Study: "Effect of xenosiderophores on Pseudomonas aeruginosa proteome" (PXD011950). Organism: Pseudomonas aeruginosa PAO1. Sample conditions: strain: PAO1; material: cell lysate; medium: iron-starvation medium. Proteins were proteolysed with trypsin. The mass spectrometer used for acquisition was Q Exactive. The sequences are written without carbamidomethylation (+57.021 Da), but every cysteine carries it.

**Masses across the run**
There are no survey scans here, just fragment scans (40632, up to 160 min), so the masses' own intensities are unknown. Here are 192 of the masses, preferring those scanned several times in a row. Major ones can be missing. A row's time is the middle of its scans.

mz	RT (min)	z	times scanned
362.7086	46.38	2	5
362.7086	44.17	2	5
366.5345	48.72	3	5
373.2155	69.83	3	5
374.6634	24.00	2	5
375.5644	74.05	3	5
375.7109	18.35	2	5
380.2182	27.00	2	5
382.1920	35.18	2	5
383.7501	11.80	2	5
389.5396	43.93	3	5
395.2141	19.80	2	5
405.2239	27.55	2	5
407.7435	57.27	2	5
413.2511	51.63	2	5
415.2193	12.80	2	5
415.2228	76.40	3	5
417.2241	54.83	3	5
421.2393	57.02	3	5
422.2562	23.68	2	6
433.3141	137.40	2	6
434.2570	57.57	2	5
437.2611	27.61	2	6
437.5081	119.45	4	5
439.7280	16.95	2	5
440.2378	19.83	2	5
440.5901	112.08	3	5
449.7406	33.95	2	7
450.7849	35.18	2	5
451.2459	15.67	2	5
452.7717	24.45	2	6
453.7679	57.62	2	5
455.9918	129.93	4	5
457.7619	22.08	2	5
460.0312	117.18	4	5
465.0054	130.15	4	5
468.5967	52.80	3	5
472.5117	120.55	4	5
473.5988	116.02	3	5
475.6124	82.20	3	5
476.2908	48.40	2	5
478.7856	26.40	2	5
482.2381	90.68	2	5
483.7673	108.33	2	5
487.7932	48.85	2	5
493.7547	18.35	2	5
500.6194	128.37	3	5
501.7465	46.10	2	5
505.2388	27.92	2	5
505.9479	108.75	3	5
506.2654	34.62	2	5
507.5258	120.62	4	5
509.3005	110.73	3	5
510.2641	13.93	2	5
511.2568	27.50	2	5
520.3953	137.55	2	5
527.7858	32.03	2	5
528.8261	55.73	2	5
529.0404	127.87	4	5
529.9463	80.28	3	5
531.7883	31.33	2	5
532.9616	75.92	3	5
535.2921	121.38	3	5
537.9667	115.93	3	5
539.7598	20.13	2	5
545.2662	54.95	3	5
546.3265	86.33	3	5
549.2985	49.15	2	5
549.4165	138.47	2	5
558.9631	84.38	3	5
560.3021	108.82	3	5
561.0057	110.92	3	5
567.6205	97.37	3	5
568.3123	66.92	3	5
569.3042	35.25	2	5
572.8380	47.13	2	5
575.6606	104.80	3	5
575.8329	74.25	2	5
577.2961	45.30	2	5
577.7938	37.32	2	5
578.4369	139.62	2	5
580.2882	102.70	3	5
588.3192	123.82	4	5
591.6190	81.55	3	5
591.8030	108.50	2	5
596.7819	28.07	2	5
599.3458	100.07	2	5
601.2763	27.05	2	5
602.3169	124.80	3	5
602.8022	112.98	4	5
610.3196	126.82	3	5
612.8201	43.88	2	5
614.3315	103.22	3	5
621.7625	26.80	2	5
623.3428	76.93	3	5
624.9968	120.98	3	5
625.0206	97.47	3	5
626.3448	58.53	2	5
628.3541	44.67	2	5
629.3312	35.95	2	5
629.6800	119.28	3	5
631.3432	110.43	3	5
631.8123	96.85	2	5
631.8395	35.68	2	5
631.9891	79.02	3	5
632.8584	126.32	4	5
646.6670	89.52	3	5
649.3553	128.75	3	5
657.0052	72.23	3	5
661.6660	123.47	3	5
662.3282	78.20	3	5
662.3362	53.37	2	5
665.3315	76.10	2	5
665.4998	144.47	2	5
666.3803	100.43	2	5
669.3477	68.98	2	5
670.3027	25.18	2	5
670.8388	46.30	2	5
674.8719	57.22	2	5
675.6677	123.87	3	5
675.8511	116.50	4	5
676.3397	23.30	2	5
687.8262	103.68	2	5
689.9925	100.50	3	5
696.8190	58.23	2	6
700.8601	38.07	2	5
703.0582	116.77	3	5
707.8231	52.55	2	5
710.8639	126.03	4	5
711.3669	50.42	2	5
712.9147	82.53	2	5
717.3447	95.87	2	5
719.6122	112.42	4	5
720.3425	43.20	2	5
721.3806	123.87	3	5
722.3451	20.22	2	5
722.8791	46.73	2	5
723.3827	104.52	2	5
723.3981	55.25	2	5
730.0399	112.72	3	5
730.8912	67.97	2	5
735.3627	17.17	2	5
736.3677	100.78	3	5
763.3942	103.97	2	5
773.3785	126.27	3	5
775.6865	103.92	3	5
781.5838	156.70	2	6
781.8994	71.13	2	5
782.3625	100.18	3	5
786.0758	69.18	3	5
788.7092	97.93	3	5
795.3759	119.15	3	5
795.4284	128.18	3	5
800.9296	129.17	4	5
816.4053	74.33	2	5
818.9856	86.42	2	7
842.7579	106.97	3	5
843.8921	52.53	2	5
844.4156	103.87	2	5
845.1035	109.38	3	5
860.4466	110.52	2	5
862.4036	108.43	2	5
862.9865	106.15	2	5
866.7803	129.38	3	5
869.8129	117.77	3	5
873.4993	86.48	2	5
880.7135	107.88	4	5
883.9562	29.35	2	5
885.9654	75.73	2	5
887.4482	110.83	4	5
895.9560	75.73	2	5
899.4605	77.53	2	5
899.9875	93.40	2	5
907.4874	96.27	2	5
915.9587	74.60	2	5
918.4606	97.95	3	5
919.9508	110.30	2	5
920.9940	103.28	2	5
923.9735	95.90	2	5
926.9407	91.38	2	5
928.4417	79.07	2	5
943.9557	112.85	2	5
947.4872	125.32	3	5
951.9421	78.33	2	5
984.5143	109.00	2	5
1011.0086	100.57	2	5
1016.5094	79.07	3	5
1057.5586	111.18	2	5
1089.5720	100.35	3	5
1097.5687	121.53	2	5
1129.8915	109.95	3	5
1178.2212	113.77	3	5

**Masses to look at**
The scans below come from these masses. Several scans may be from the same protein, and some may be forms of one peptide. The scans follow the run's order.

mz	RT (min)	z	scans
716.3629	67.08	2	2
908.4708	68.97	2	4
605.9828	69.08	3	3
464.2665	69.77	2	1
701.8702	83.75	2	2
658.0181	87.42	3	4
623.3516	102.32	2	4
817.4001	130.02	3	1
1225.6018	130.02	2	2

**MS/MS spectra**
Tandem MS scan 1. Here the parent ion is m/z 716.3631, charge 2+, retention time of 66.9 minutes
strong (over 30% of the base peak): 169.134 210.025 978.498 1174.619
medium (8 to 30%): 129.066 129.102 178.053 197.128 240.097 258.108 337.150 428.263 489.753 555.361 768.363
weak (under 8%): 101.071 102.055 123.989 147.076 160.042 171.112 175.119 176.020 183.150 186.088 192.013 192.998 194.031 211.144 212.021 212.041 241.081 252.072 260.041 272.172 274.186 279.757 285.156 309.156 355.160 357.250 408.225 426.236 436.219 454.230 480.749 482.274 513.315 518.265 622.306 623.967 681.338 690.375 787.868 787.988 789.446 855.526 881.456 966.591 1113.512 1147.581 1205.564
Candidate: EQPVPLSYSQQR (prob. 99%)
Protein: PvdL (pvdL, Q9I157)
Annotation: y8 = 978.498, y10 = 1174.619, int(PV-28) = 169.134, y8(2+) = 489.753, b2 = 258.108, b2-18 = 240.097, y6 = 768.363, int(PV) = 197.128, b3-18 = 337.150, y1 = 175.119, a1 = 102.055, b3 = 355.160, b4-18 = 436.219, b2-17 = 241.081, y8-18(2+) = 480.749, int(PL-28) = 183.150, b4 = 454.230, int(PL) = 211.144, a4 = 426.236, y4 = 518.265, immonium Q = 101.071

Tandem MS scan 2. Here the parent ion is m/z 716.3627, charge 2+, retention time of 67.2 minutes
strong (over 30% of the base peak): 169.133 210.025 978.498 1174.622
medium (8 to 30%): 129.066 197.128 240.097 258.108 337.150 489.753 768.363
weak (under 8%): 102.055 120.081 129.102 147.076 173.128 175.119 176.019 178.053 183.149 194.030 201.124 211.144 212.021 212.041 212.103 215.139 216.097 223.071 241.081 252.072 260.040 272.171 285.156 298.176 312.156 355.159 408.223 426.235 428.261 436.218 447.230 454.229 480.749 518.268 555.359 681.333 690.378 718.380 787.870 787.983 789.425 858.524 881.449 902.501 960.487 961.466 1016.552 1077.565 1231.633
The same precursor as scan 1 and at about the same time. Shared peaks include scan 1's b3, b4, y1, y4, y6, y8, y8(2+) and y10.
Candidate: EQPVPLSYSQQR (prob. 99%)
Protein: PvdL (pvdL, Q9I157)
Annotation: y8 = 978.498, y10 = 1174.622, int(PV-28) = 169.133, y8(2+) = 489.753, b2 = 258.108, b2-18 = 240.097, y6 = 768.363, int(PV) = 197.128, b3-18 = 337.150, b3 = 355.159, b2-17 = 241.081, y4 = 518.268, int(PL-28) = 183.149, y5 = 681.333, a1 = 102.055, y7 = 881.449, b4-18 = 436.218, y1 = 175.119, y8-17 = 961.466, int(PL) = 211.144, y9 = 1077.565, int(LS-28) = 173.128, int(LS) = 201.124, b4 = 454.229, int(PLS) = 298.176, y8-18(2+) = 480.749, a4 = 426.235, y8-18 = 960.487, int(SQ) = 216.097

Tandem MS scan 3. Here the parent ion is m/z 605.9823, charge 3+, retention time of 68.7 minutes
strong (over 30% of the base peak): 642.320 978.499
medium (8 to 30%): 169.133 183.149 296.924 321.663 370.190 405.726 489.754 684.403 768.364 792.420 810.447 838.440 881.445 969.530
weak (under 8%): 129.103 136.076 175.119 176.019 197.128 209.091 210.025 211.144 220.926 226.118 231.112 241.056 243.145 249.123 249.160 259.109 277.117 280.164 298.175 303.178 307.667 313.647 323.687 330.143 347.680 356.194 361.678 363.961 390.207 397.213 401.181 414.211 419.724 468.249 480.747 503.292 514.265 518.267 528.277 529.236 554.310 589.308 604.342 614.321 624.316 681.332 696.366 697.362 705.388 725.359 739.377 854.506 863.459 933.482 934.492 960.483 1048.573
Compared with scan 1, this peptide measures about 384.21 Da heavier. Recurring here: scan 1's y1, y4, y6, y8 and y8(2+). Shifted by that mass: that scan's b2 to 642.320 (b5 here), b3 to 739.377 (b6 here), b4 to 838.440 (b7 here).
Candidate: IDREQPVPLSYSQQR (prob. 99%)
Protein: PvdL (pvdL, Q9I157)
Annotation: y8 = 978.499, b5 = 642.320, y6 = 768.364, b7 = 838.440, b6(2+) = 370.190, int(PV-28) = 169.133, a7 = 810.447, int(PL-28) = 183.149, b5(2+) = 321.663, y7 = 881.445, y8(2+) = 489.754, y4 = 518.267, y5 = 681.332, int(DREQ) = 529.236, b7(2+) = 419.724, b4-17(2+) = 249.123, int(PL) = 211.144, y1 = 175.119, a5 = 614.321, immonium Y = 136.076, y8-18 = 960.483, int(PLS) = 298.175, y8-18(2+) = 480.747, b4 = 514.265, int(PV) = 197.128, int(QP) = 226.118, b6-17(2+) = 361.678, b6 = 739.377, b9 = 1048.573, y3-17 = 414.211, b8(2+) = 468.249, int(PLS-18) = 280.164, y2 = 303.178, b5-18 = 624.316

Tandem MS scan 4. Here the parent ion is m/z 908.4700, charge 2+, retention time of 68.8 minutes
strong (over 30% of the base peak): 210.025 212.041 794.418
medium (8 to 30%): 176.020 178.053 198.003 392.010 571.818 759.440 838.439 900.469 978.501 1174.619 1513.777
Compared with scan 1, this peptide measures about 384.21 Da heavier. Shared peaks include scan 1's y8 and y10. Moved by the same mass: that scan's b4 to 838.439 (b7 here).
Candidate: IDREQPVPLSYSQQR (prob. 90%)
Protein: PvdL (pvdL, Q9I157)
Annotation: y13(2+) = 794.418, y8 = 978.501, b7 = 838.439, y10 = 1174.619, b13 = 1513.777

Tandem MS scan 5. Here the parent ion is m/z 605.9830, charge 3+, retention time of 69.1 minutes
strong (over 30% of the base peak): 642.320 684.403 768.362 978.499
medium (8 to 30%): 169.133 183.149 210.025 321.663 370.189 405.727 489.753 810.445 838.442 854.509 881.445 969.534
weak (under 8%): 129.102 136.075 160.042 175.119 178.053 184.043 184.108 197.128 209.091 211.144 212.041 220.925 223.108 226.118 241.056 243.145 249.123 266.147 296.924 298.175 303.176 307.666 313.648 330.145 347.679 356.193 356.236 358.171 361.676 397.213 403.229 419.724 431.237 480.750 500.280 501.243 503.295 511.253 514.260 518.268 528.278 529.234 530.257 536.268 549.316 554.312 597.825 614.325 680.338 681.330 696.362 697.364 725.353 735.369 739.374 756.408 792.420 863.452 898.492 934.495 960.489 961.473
Same precursor as scan 3 and at about the same time. The peaks in common include scan 3's y1, y2, y4, y5, y6, y7, y8 and y8(2+).
Candidate: IDREQPVPLSYSQQR (prob. 99%)
Protein: PvdL (pvdL, Q9I157)
Annotation: y8 = 978.499, b5 = 642.320, y6 = 768.362, b7 = 838.442, b6(2+) = 370.189, int(PV-28) = 169.133, a7 = 810.445, int(PL-28) = 183.149, y7 = 881.445, y8(2+) = 489.753, b5(2+) = 321.663, y4 = 518.268, int(DREQ) = 529.234, y5 = 681.330, int(PL) = 211.144, y1 = 175.119, a5 = 614.325, y8-17 = 961.473, int(QP) = 226.118, b7(2+) = 419.724, y8-18 = 960.489, y8-18(2+) = 480.750, int(PLS) = 298.175, int(PV) = 197.128, b6 = 739.374, immonium Y = 136.075, b4 = 514.260, y2 = 303.176, y3 = 431.237, b6-17(2+) = 361.676, b4-17(2+) = 249.123, y4-17 = 501.243, b3-18(2+) = 184.108

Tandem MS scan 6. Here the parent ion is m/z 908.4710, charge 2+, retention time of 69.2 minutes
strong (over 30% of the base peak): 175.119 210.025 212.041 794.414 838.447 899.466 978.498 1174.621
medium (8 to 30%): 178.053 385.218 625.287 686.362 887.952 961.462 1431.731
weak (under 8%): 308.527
Same neutral mass as scan 5, at another charge and at about the same time. Shared peaks include that scan's b7, y1 and y8.
Candidate: IDREQPVPLSYSQQR (prob. 90%)
Protein: PvdL (pvdL, Q9I157)
Annotation: y13(2+) = 794.414, y10 = 1174.621, y8 = 978.498, b7 = 838.447, y1 = 175.119, p-18(2+) = 899.466, y8-17 = 961.462, b3 = 385.218, y12 = 1431.731, b5-17 = 625.287

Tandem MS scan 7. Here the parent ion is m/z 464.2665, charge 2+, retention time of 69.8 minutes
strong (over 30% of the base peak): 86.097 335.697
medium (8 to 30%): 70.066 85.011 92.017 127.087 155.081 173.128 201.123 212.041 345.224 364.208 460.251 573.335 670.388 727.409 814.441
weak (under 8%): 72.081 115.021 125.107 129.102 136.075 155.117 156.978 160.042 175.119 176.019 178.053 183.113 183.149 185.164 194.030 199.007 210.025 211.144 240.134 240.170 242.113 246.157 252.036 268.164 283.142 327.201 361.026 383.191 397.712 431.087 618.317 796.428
Candidate: LSGPLDVAR (prob. 99%)
Protein: PvdL (pvdL, Q9I157)
Annotation: immonium L/I = 86.097, y6(2+) = 335.697, y7 = 727.409, y4 = 460.251, a2 = 173.128, y8 = 814.441, y3 = 345.224, b2 = 201.123, y5 = 573.335, int(GP) = 155.081, y7(2+) = 364.208, immonium P = 70.066, int(GP-28) = 127.087, y6 = 670.388, b3-18 = 240.134, y1 = 175.119, b2-18 = 183.113, y2 = 246.157, int(PL-28) = 183.149, immonium V = 72.081, int(GPL) = 268.164, int(GPLD) = 383.191, int(PL) = 211.144, y8-18 = 796.428, int(SGP) = 242.113

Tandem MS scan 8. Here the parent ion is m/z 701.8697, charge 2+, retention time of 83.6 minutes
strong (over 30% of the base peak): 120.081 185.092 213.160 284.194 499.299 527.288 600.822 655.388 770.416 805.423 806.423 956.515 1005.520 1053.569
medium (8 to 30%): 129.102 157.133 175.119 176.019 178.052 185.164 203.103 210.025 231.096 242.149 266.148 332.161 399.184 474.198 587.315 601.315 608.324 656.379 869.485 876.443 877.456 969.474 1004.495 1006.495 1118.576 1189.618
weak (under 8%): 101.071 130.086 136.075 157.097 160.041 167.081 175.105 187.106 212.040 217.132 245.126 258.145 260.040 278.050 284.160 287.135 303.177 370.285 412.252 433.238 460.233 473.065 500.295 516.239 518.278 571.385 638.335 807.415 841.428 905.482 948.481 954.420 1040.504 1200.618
Candidate: TTFPSVDGVPVQR (prob. 99%)
Protein: PvdL (pvdL, Q9I157)
Annotation: y10 = 1053.569, y7 = 770.416, immonium F = 120.081, y10(2+) = 527.288, y6 = 655.388, b2-18 = 185.092, y4 = 499.299, y9 = 956.515, y11(2+) = 600.822, b3-18 = 332.161, y8 = 869.485, y1 = 175.119, b2 = 203.103, int(PSV-18) = 266.148, int(GV-28) = 129.102, int(PSV) = 284.160, y10-18(2+) = 518.278, int(GV) = 157.097, immonium Q = 101.071, y2 = 303.177, a2 = 175.105, int(FP) = 245.126, int(SV) = 187.106, int(FP-28) = 217.132

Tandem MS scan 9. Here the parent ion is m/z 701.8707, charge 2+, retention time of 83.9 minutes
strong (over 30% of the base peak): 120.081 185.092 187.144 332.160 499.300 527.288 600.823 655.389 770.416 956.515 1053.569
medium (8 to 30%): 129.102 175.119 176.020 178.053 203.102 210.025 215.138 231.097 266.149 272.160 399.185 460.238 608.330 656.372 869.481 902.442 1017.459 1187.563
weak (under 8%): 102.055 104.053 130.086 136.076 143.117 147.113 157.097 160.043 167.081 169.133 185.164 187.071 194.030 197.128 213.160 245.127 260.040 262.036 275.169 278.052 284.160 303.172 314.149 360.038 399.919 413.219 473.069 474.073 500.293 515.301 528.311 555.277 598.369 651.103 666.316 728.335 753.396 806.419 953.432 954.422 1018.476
Same precursor as scan 8 and at about the same time. Shared peaks include scan 8's y4, y6, y7, y8, y9, y10, y10(2+) and y11(2+).
Candidate: TTFPSVDGVPVQR (prob. 99%)
Protein: PvdL (pvdL, Q9I157)
Annotation: y10 = 1053.569, y7 = 770.416, immonium F = 120.081, y10(2+) = 527.288, y6 = 655.389, b2-18 = 185.092, y4 = 499.300, b3-18 = 332.160, y9 = 956.515, y11(2+) = 600.823, y8 = 869.481, b2 = 203.102, int(PSVD) = 399.185, int(PSV-18) = 266.149, y1 = 175.119, int(GV-28) = 129.102, int(GV) = 157.097, int(FP) = 245.127, int(PSVDGV) = 555.277, int(VP-28) = 169.133, int(PSV) = 284.160, int(VP) = 197.128, y5 = 598.369, y7-17 = 753.396

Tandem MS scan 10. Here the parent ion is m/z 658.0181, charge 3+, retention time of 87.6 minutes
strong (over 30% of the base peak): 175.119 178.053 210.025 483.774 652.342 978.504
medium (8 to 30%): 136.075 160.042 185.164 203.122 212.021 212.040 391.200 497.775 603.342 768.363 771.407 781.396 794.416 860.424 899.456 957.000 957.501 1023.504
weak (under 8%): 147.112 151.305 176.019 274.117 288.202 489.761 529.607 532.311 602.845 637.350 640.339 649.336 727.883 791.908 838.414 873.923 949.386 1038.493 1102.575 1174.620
Against scan 6, the neutral mass is about 156.11 Da heavier. The peaks in common include scan 6's y1, y8, y10 and y13(2+).
Candidate: RIDREQPVPLSYSQQR (prob. 90%)
Protein: PvdL (pvdL, Q9I157)
Annotation: y8 = 978.504, y1 = 175.119, p-17(3+) = 652.342, b8(2+) = 497.775, y13(2+) = 794.416, y6 = 768.363, b6-17(2+) = 391.200, b6-17 = 781.396, immonium Y = 136.075, b13(2+) = 771.407, b10(2+) 13C = 603.342, y10 = 1174.620, b10(2+) = 602.845, b11-18(2+) = 637.350

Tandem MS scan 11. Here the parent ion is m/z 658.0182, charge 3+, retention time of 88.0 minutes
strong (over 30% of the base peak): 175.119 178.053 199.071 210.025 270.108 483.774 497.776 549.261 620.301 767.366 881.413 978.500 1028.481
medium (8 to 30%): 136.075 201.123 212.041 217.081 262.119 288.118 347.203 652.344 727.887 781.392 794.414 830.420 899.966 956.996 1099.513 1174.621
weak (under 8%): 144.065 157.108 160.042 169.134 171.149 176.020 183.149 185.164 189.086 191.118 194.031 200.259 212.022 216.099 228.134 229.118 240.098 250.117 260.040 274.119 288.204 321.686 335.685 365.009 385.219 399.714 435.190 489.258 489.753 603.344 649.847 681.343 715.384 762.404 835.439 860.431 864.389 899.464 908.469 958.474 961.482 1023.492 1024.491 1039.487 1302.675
The same precursor as scan 10 and at about the same time. Shared peaks include that scan's b8(2+), y1, y8, y10 and y13(2+).
Candidate: RIDREQPVPLSYSQQR (prob. 99%)
Protein: PvdL (pvdL, Q9I157)
Annotation: y8 = 978.500, b8(2+) = 497.776, y1 = 175.119, b6-17 = 781.392, p-17(3+) = 652.344, b12(2+) = 727.887, immonium Y = 136.075, y10 = 1174.621, y13(2+) = 794.414, b6(2+) = 399.714, y8(2+) = 489.753, b3 = 385.219, y11 = 1302.675, y15(2+) = 908.469, b8-17(2+) = 489.258, b14(2+) = 835.439, y8-17 = 961.482, b13-18(2+) = 762.404, b15(2+) = 899.464, b5(2+) = 335.685, y1-18 = 157.108
Likely also present: DTAFNFASDATR (2+, m/z 658.30): b2 = 217.081, b3 = 288.118, y3 = 347.203, b4 = 435.190, y5 = 549.261, y6 = 620.301, y7 = 767.366, y8 = 881.413, y9 = 1028.481, y10 = 1099.513

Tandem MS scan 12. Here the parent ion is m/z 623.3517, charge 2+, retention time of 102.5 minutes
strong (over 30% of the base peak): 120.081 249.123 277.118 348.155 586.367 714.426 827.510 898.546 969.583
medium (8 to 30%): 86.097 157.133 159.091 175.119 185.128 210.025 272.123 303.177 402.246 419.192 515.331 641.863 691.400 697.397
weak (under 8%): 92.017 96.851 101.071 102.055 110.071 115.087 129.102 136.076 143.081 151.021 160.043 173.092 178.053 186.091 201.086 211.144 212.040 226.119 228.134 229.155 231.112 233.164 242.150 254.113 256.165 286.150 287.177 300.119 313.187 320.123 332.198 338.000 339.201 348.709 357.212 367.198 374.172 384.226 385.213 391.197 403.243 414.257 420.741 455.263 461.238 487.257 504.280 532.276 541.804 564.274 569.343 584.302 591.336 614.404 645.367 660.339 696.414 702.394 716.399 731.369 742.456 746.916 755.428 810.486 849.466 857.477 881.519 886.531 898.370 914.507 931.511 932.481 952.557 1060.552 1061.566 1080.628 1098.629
Candidate: FEAALQALVQR (prob. 99%)
Protein: PvdL (pvdL, Q9I157)
Annotation: immonium F = 120.081, y9 = 969.583, b2 = 277.118, y6 = 714.426, a2 = 249.123, y7 = 827.510, b3 = 348.155, y5 = 586.367, y8 = 898.546, immonium L/I = 86.097, y4 = 515.331, b4 = 419.192, y3 = 402.246, y1 = 175.119, y2 = 303.177, int(AL-28) = 157.133, y6-17 = 697.397, int(EAA) = 272.123, int(AL) = 185.128, a4 = 391.197, y10 = 1098.629, int(LQ) = 242.150, int(ALQ) = 313.187, int(AAL) = 256.165, a5 = 504.280, immonium E = 102.055, y9-17 = 952.557, int(EA) = 201.086, immonium Q = 101.071, y2-17 = 286.150, b5 = 532.276, int(AA) = 143.081, int(AA-28) = 115.087, y7(2+) = 414.257, y7-17 = 810.486, b6 = 660.339, int(AALQ) = 384.226, b7 = 731.369, y5-17 = 569.343, int(VQ) = 228.134, int(EA-28) = 173.092, int(EAA-18) = 254.113, y8-17 = 881.519

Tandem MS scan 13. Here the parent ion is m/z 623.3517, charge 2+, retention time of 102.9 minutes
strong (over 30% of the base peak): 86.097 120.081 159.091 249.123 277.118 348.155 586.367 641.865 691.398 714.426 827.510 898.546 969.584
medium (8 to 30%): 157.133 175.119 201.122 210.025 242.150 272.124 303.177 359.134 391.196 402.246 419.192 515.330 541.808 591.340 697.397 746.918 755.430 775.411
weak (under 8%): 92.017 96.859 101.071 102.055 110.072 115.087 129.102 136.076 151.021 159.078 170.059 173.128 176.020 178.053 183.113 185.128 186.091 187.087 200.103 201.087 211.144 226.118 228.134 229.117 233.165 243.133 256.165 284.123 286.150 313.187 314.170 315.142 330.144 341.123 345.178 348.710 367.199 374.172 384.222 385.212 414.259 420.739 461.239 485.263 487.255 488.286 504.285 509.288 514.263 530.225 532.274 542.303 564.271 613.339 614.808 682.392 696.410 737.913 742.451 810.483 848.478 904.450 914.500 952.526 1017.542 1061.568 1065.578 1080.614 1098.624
Same precursor as scan 12 and at about the same time. Shared peaks include that scan's y4, y5, y6, y7, y7(2+), y8, y9 and y10.
Candidate: FEAALQALVQR (prob. 99%)
Protein: PvdL (pvdL, Q9I157)
Annotation: immonium F = 120.081, y9 = 969.584, y6 = 714.426, b2 = 277.118, a2 = 249.123, y7 = 827.510, b3 = 348.155, y5 = 586.367, y8 = 898.546, immonium L/I = 86.097, y4 = 515.330, y3 = 402.246, y1 = 175.119, b4 = 419.192, y2 = 303.177, int(EAA) = 272.124, y6-17 = 697.397, a4 = 391.196, int(AL-28) = 157.133, int(LQ) = 242.150, y10 = 1098.624, int(AAL) = 256.165, y2-17 = 286.150, int(AL) = 185.128, immonium Q = 101.071, int(AALQ) = 384.222, immonium E = 102.055, b5 = 532.274, int(EA) = 201.087, y7-17 = 810.483, int(ALQ) = 313.187, int(VQ) = 228.134, b5-18 = 514.263, y10-18 = 1080.614, b3-18 = 330.144, y7(2+) = 414.259, int(QA) = 200.103
Likely also present: EVLEGMVELAR (2+, m/z 623.33): b2 = 229.117, y4 = 488.286, y7 = 775.411, y8 = 904.450, y9 = 1017.542

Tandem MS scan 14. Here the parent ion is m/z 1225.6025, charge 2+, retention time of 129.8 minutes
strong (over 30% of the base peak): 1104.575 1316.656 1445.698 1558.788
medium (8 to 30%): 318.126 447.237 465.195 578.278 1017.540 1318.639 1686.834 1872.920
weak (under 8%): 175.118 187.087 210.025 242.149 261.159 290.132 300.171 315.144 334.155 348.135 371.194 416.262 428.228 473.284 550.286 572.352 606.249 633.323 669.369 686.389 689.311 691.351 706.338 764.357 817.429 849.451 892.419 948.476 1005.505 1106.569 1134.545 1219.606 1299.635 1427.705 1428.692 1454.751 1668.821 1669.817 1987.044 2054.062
Candidate: MWFLWQLEPDSPAYNVGGLAR (prob. 99%)
Protein: PvdL (pvdL, Q9I157)
Annotation: y13 = 1316.656, y11 = 1104.575, y15 = 1558.788, y14 = 1445.698, b3 = 465.195, b2 = 318.126, y16 = 1686.834, y10 = 1017.540, y17 = 1872.920, b4 = 578.278, int(WFL) = 447.237, b5 = 764.357, int(WQ) = 315.144, a2 = 290.132, b6 = 892.419, y16-17 = 1669.817, b7 = 1005.505, y14-18 = 1427.705, y1 = 175.118, y5 = 473.284, int(LW) = 300.171, y16-18 = 1668.821, b8 = 1134.545, y7 = 686.389, int(LWQ) = 428.228, y14-17 = 1428.692, y8 = 849.451, y6 = 572.352, y12 = 1219.606, a4 = 550.286, int(QL) = 242.149, int(QLE) = 371.194, y13-17 = 1299.635, y7-17 = 669.369, int(FL) = 261.159, int(WF) = 334.155, y4 = 416.262

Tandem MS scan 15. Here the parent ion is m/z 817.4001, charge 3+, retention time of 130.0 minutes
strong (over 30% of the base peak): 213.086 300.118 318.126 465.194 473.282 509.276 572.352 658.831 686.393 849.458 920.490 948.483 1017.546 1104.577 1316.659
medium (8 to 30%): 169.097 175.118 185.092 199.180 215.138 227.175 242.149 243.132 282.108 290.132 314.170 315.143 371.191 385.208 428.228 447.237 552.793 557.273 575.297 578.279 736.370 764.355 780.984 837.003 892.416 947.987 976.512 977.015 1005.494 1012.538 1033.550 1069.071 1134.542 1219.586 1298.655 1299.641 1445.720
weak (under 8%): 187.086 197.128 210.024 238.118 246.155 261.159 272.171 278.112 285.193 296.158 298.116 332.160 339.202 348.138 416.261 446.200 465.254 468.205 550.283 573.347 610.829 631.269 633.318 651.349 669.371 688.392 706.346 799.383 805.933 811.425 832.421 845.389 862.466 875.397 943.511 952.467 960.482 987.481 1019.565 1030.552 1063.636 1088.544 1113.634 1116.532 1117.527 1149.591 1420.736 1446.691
Same neutral mass as scan 14, in a different charge state and at about the same time. The peaks in common include that scan's y4, y5, y6, y7, y8, y10, y11 and y13.
Candidate: MWFLWQLEPDSPAYNVGGLAR (prob. 99%)
Protein: PvdL (pvdL, Q9I157)
Annotation: y10 = 1017.546, y5 = 473.282, y13 = 1316.659, y7 = 686.393, y8 = 849.458, y11 = 1104.577, b3 = 465.194, b2 = 318.126, y6 = 572.352, y9 = 920.490, b2-18 = 300.118, y10(2+) = 509.276, y13(2+) = 658.831, int(PD) = 213.086, a2 = 290.132, int(LE) = 243.132, b4 = 578.279, b7 = 1005.494, int(LE-28) = 215.138, y1 = 175.118, b6 = 892.416, int(WQ) = 315.143, b5 = 764.355, int(PA) = 169.097, y11(2+) = 552.793, int(WFL) = 447.237, int(LWQ) = 428.228, b8 = 1134.542, int(SP) = 185.092, int(QLE) = 371.191, y13-17 = 1299.641, int(FLWQ) = 575.297, y13-18 = 1298.655, int(WQLE) = 557.273, int(QL) = 242.149, y4 = 416.261, int(PDSPA) = 468.205, a4 = 550.283, b6-17 = 875.397, int(WFLW) = 633.318, int(PAYN) = 446.200, y2 = 246.155, y7-17 = 669.371, int(PDSPAY) = 631.269, int(YN) = 278.112, int(FL) = 261.159, b8-18 = 1116.532, int(PAY) = 332.160, y8-17 = 832.421, b7-18 = 987.481

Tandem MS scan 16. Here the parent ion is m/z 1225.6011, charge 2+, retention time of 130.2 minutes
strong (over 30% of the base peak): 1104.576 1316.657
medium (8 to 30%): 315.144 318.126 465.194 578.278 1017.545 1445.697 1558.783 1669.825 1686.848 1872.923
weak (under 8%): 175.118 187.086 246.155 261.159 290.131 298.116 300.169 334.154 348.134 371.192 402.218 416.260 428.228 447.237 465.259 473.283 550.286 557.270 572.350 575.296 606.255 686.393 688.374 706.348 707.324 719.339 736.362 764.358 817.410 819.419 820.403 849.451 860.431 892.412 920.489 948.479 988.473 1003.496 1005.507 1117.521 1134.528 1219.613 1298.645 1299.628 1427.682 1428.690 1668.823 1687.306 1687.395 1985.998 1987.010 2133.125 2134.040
The same precursor as scan 14 and at about the same time. The peaks in common include that scan's y10, y11, y12, y13, y14, y15, y16 and y17.
Candidate: MWFLWQLEPDSPAYNVGGLAR (prob. 99%)
Protein: PvdL (pvdL, Q9I157)
Annotation: y13 = 1316.657, y11 = 1104.576, y14 = 1445.697, b3 = 465.194, y15 = 1558.783, b2 = 318.126, y16 = 1686.848, y10 = 1017.545, y17 = 1872.923, b4 = 578.278, y16-17 = 1669.825, int(WQ) = 315.144, b5 = 764.358, y5 = 473.283, int(WFL) = 447.237, a2 = 290.131, y7 = 686.393, int(LWQ) = 428.228, y14-18 13C = 1428.690, y14-18 = 1427.682, b7 = 1005.507, b6 = 892.412, a4 = 550.286, y1 = 175.118, y12 = 1219.613, a5 = 736.362, y13-17 = 1299.628, y16-18 = 1668.823, y8 = 849.451, int(WQLE) = 557.270, y6 = 572.350, int(WF) = 334.154, y18 13C = 1987.010, int(FLWQ) = 575.296, y13-18 = 1298.645, y2 = 246.155, int(LW) = 300.169, y18 = 1985.998, int(QLE) = 371.192, b7-17 = 988.473, int(FL) = 261.159, y9 = 920.489, b8-17 = 1117.521, y4 = 416.260

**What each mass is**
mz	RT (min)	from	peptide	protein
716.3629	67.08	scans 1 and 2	EQPVPLSYSQQR	pvdL
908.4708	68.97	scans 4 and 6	IDREQPVPLSYSQQR	pvdL
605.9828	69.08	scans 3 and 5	IDREQPVPLSYSQQR	pvdL
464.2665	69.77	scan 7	LSGPLDVAR	pvdL
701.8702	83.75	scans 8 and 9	TTFPSVDGVPVQR	pvdL
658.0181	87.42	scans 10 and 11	RIDREQPVPLSYSQQR	pvdL
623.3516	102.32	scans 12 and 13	FEAALQALVQR	pvdL
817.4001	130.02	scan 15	MWFLWQLEPDSPAYNVGGLAR	pvdL
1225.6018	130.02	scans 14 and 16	MWFLWQLEPDSPAYNVGGLAR	pvdL

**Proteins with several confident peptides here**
- Scans 1, 2, 3, 4, 5, 6, 7, 8, 9, 10, 11, 12, 13, 14, 15 and 16: 7 peptides of PvdL (pvdL, Q9I157). These scans cover residues 1722-1778 and 1784-1796 of its 4342 residues.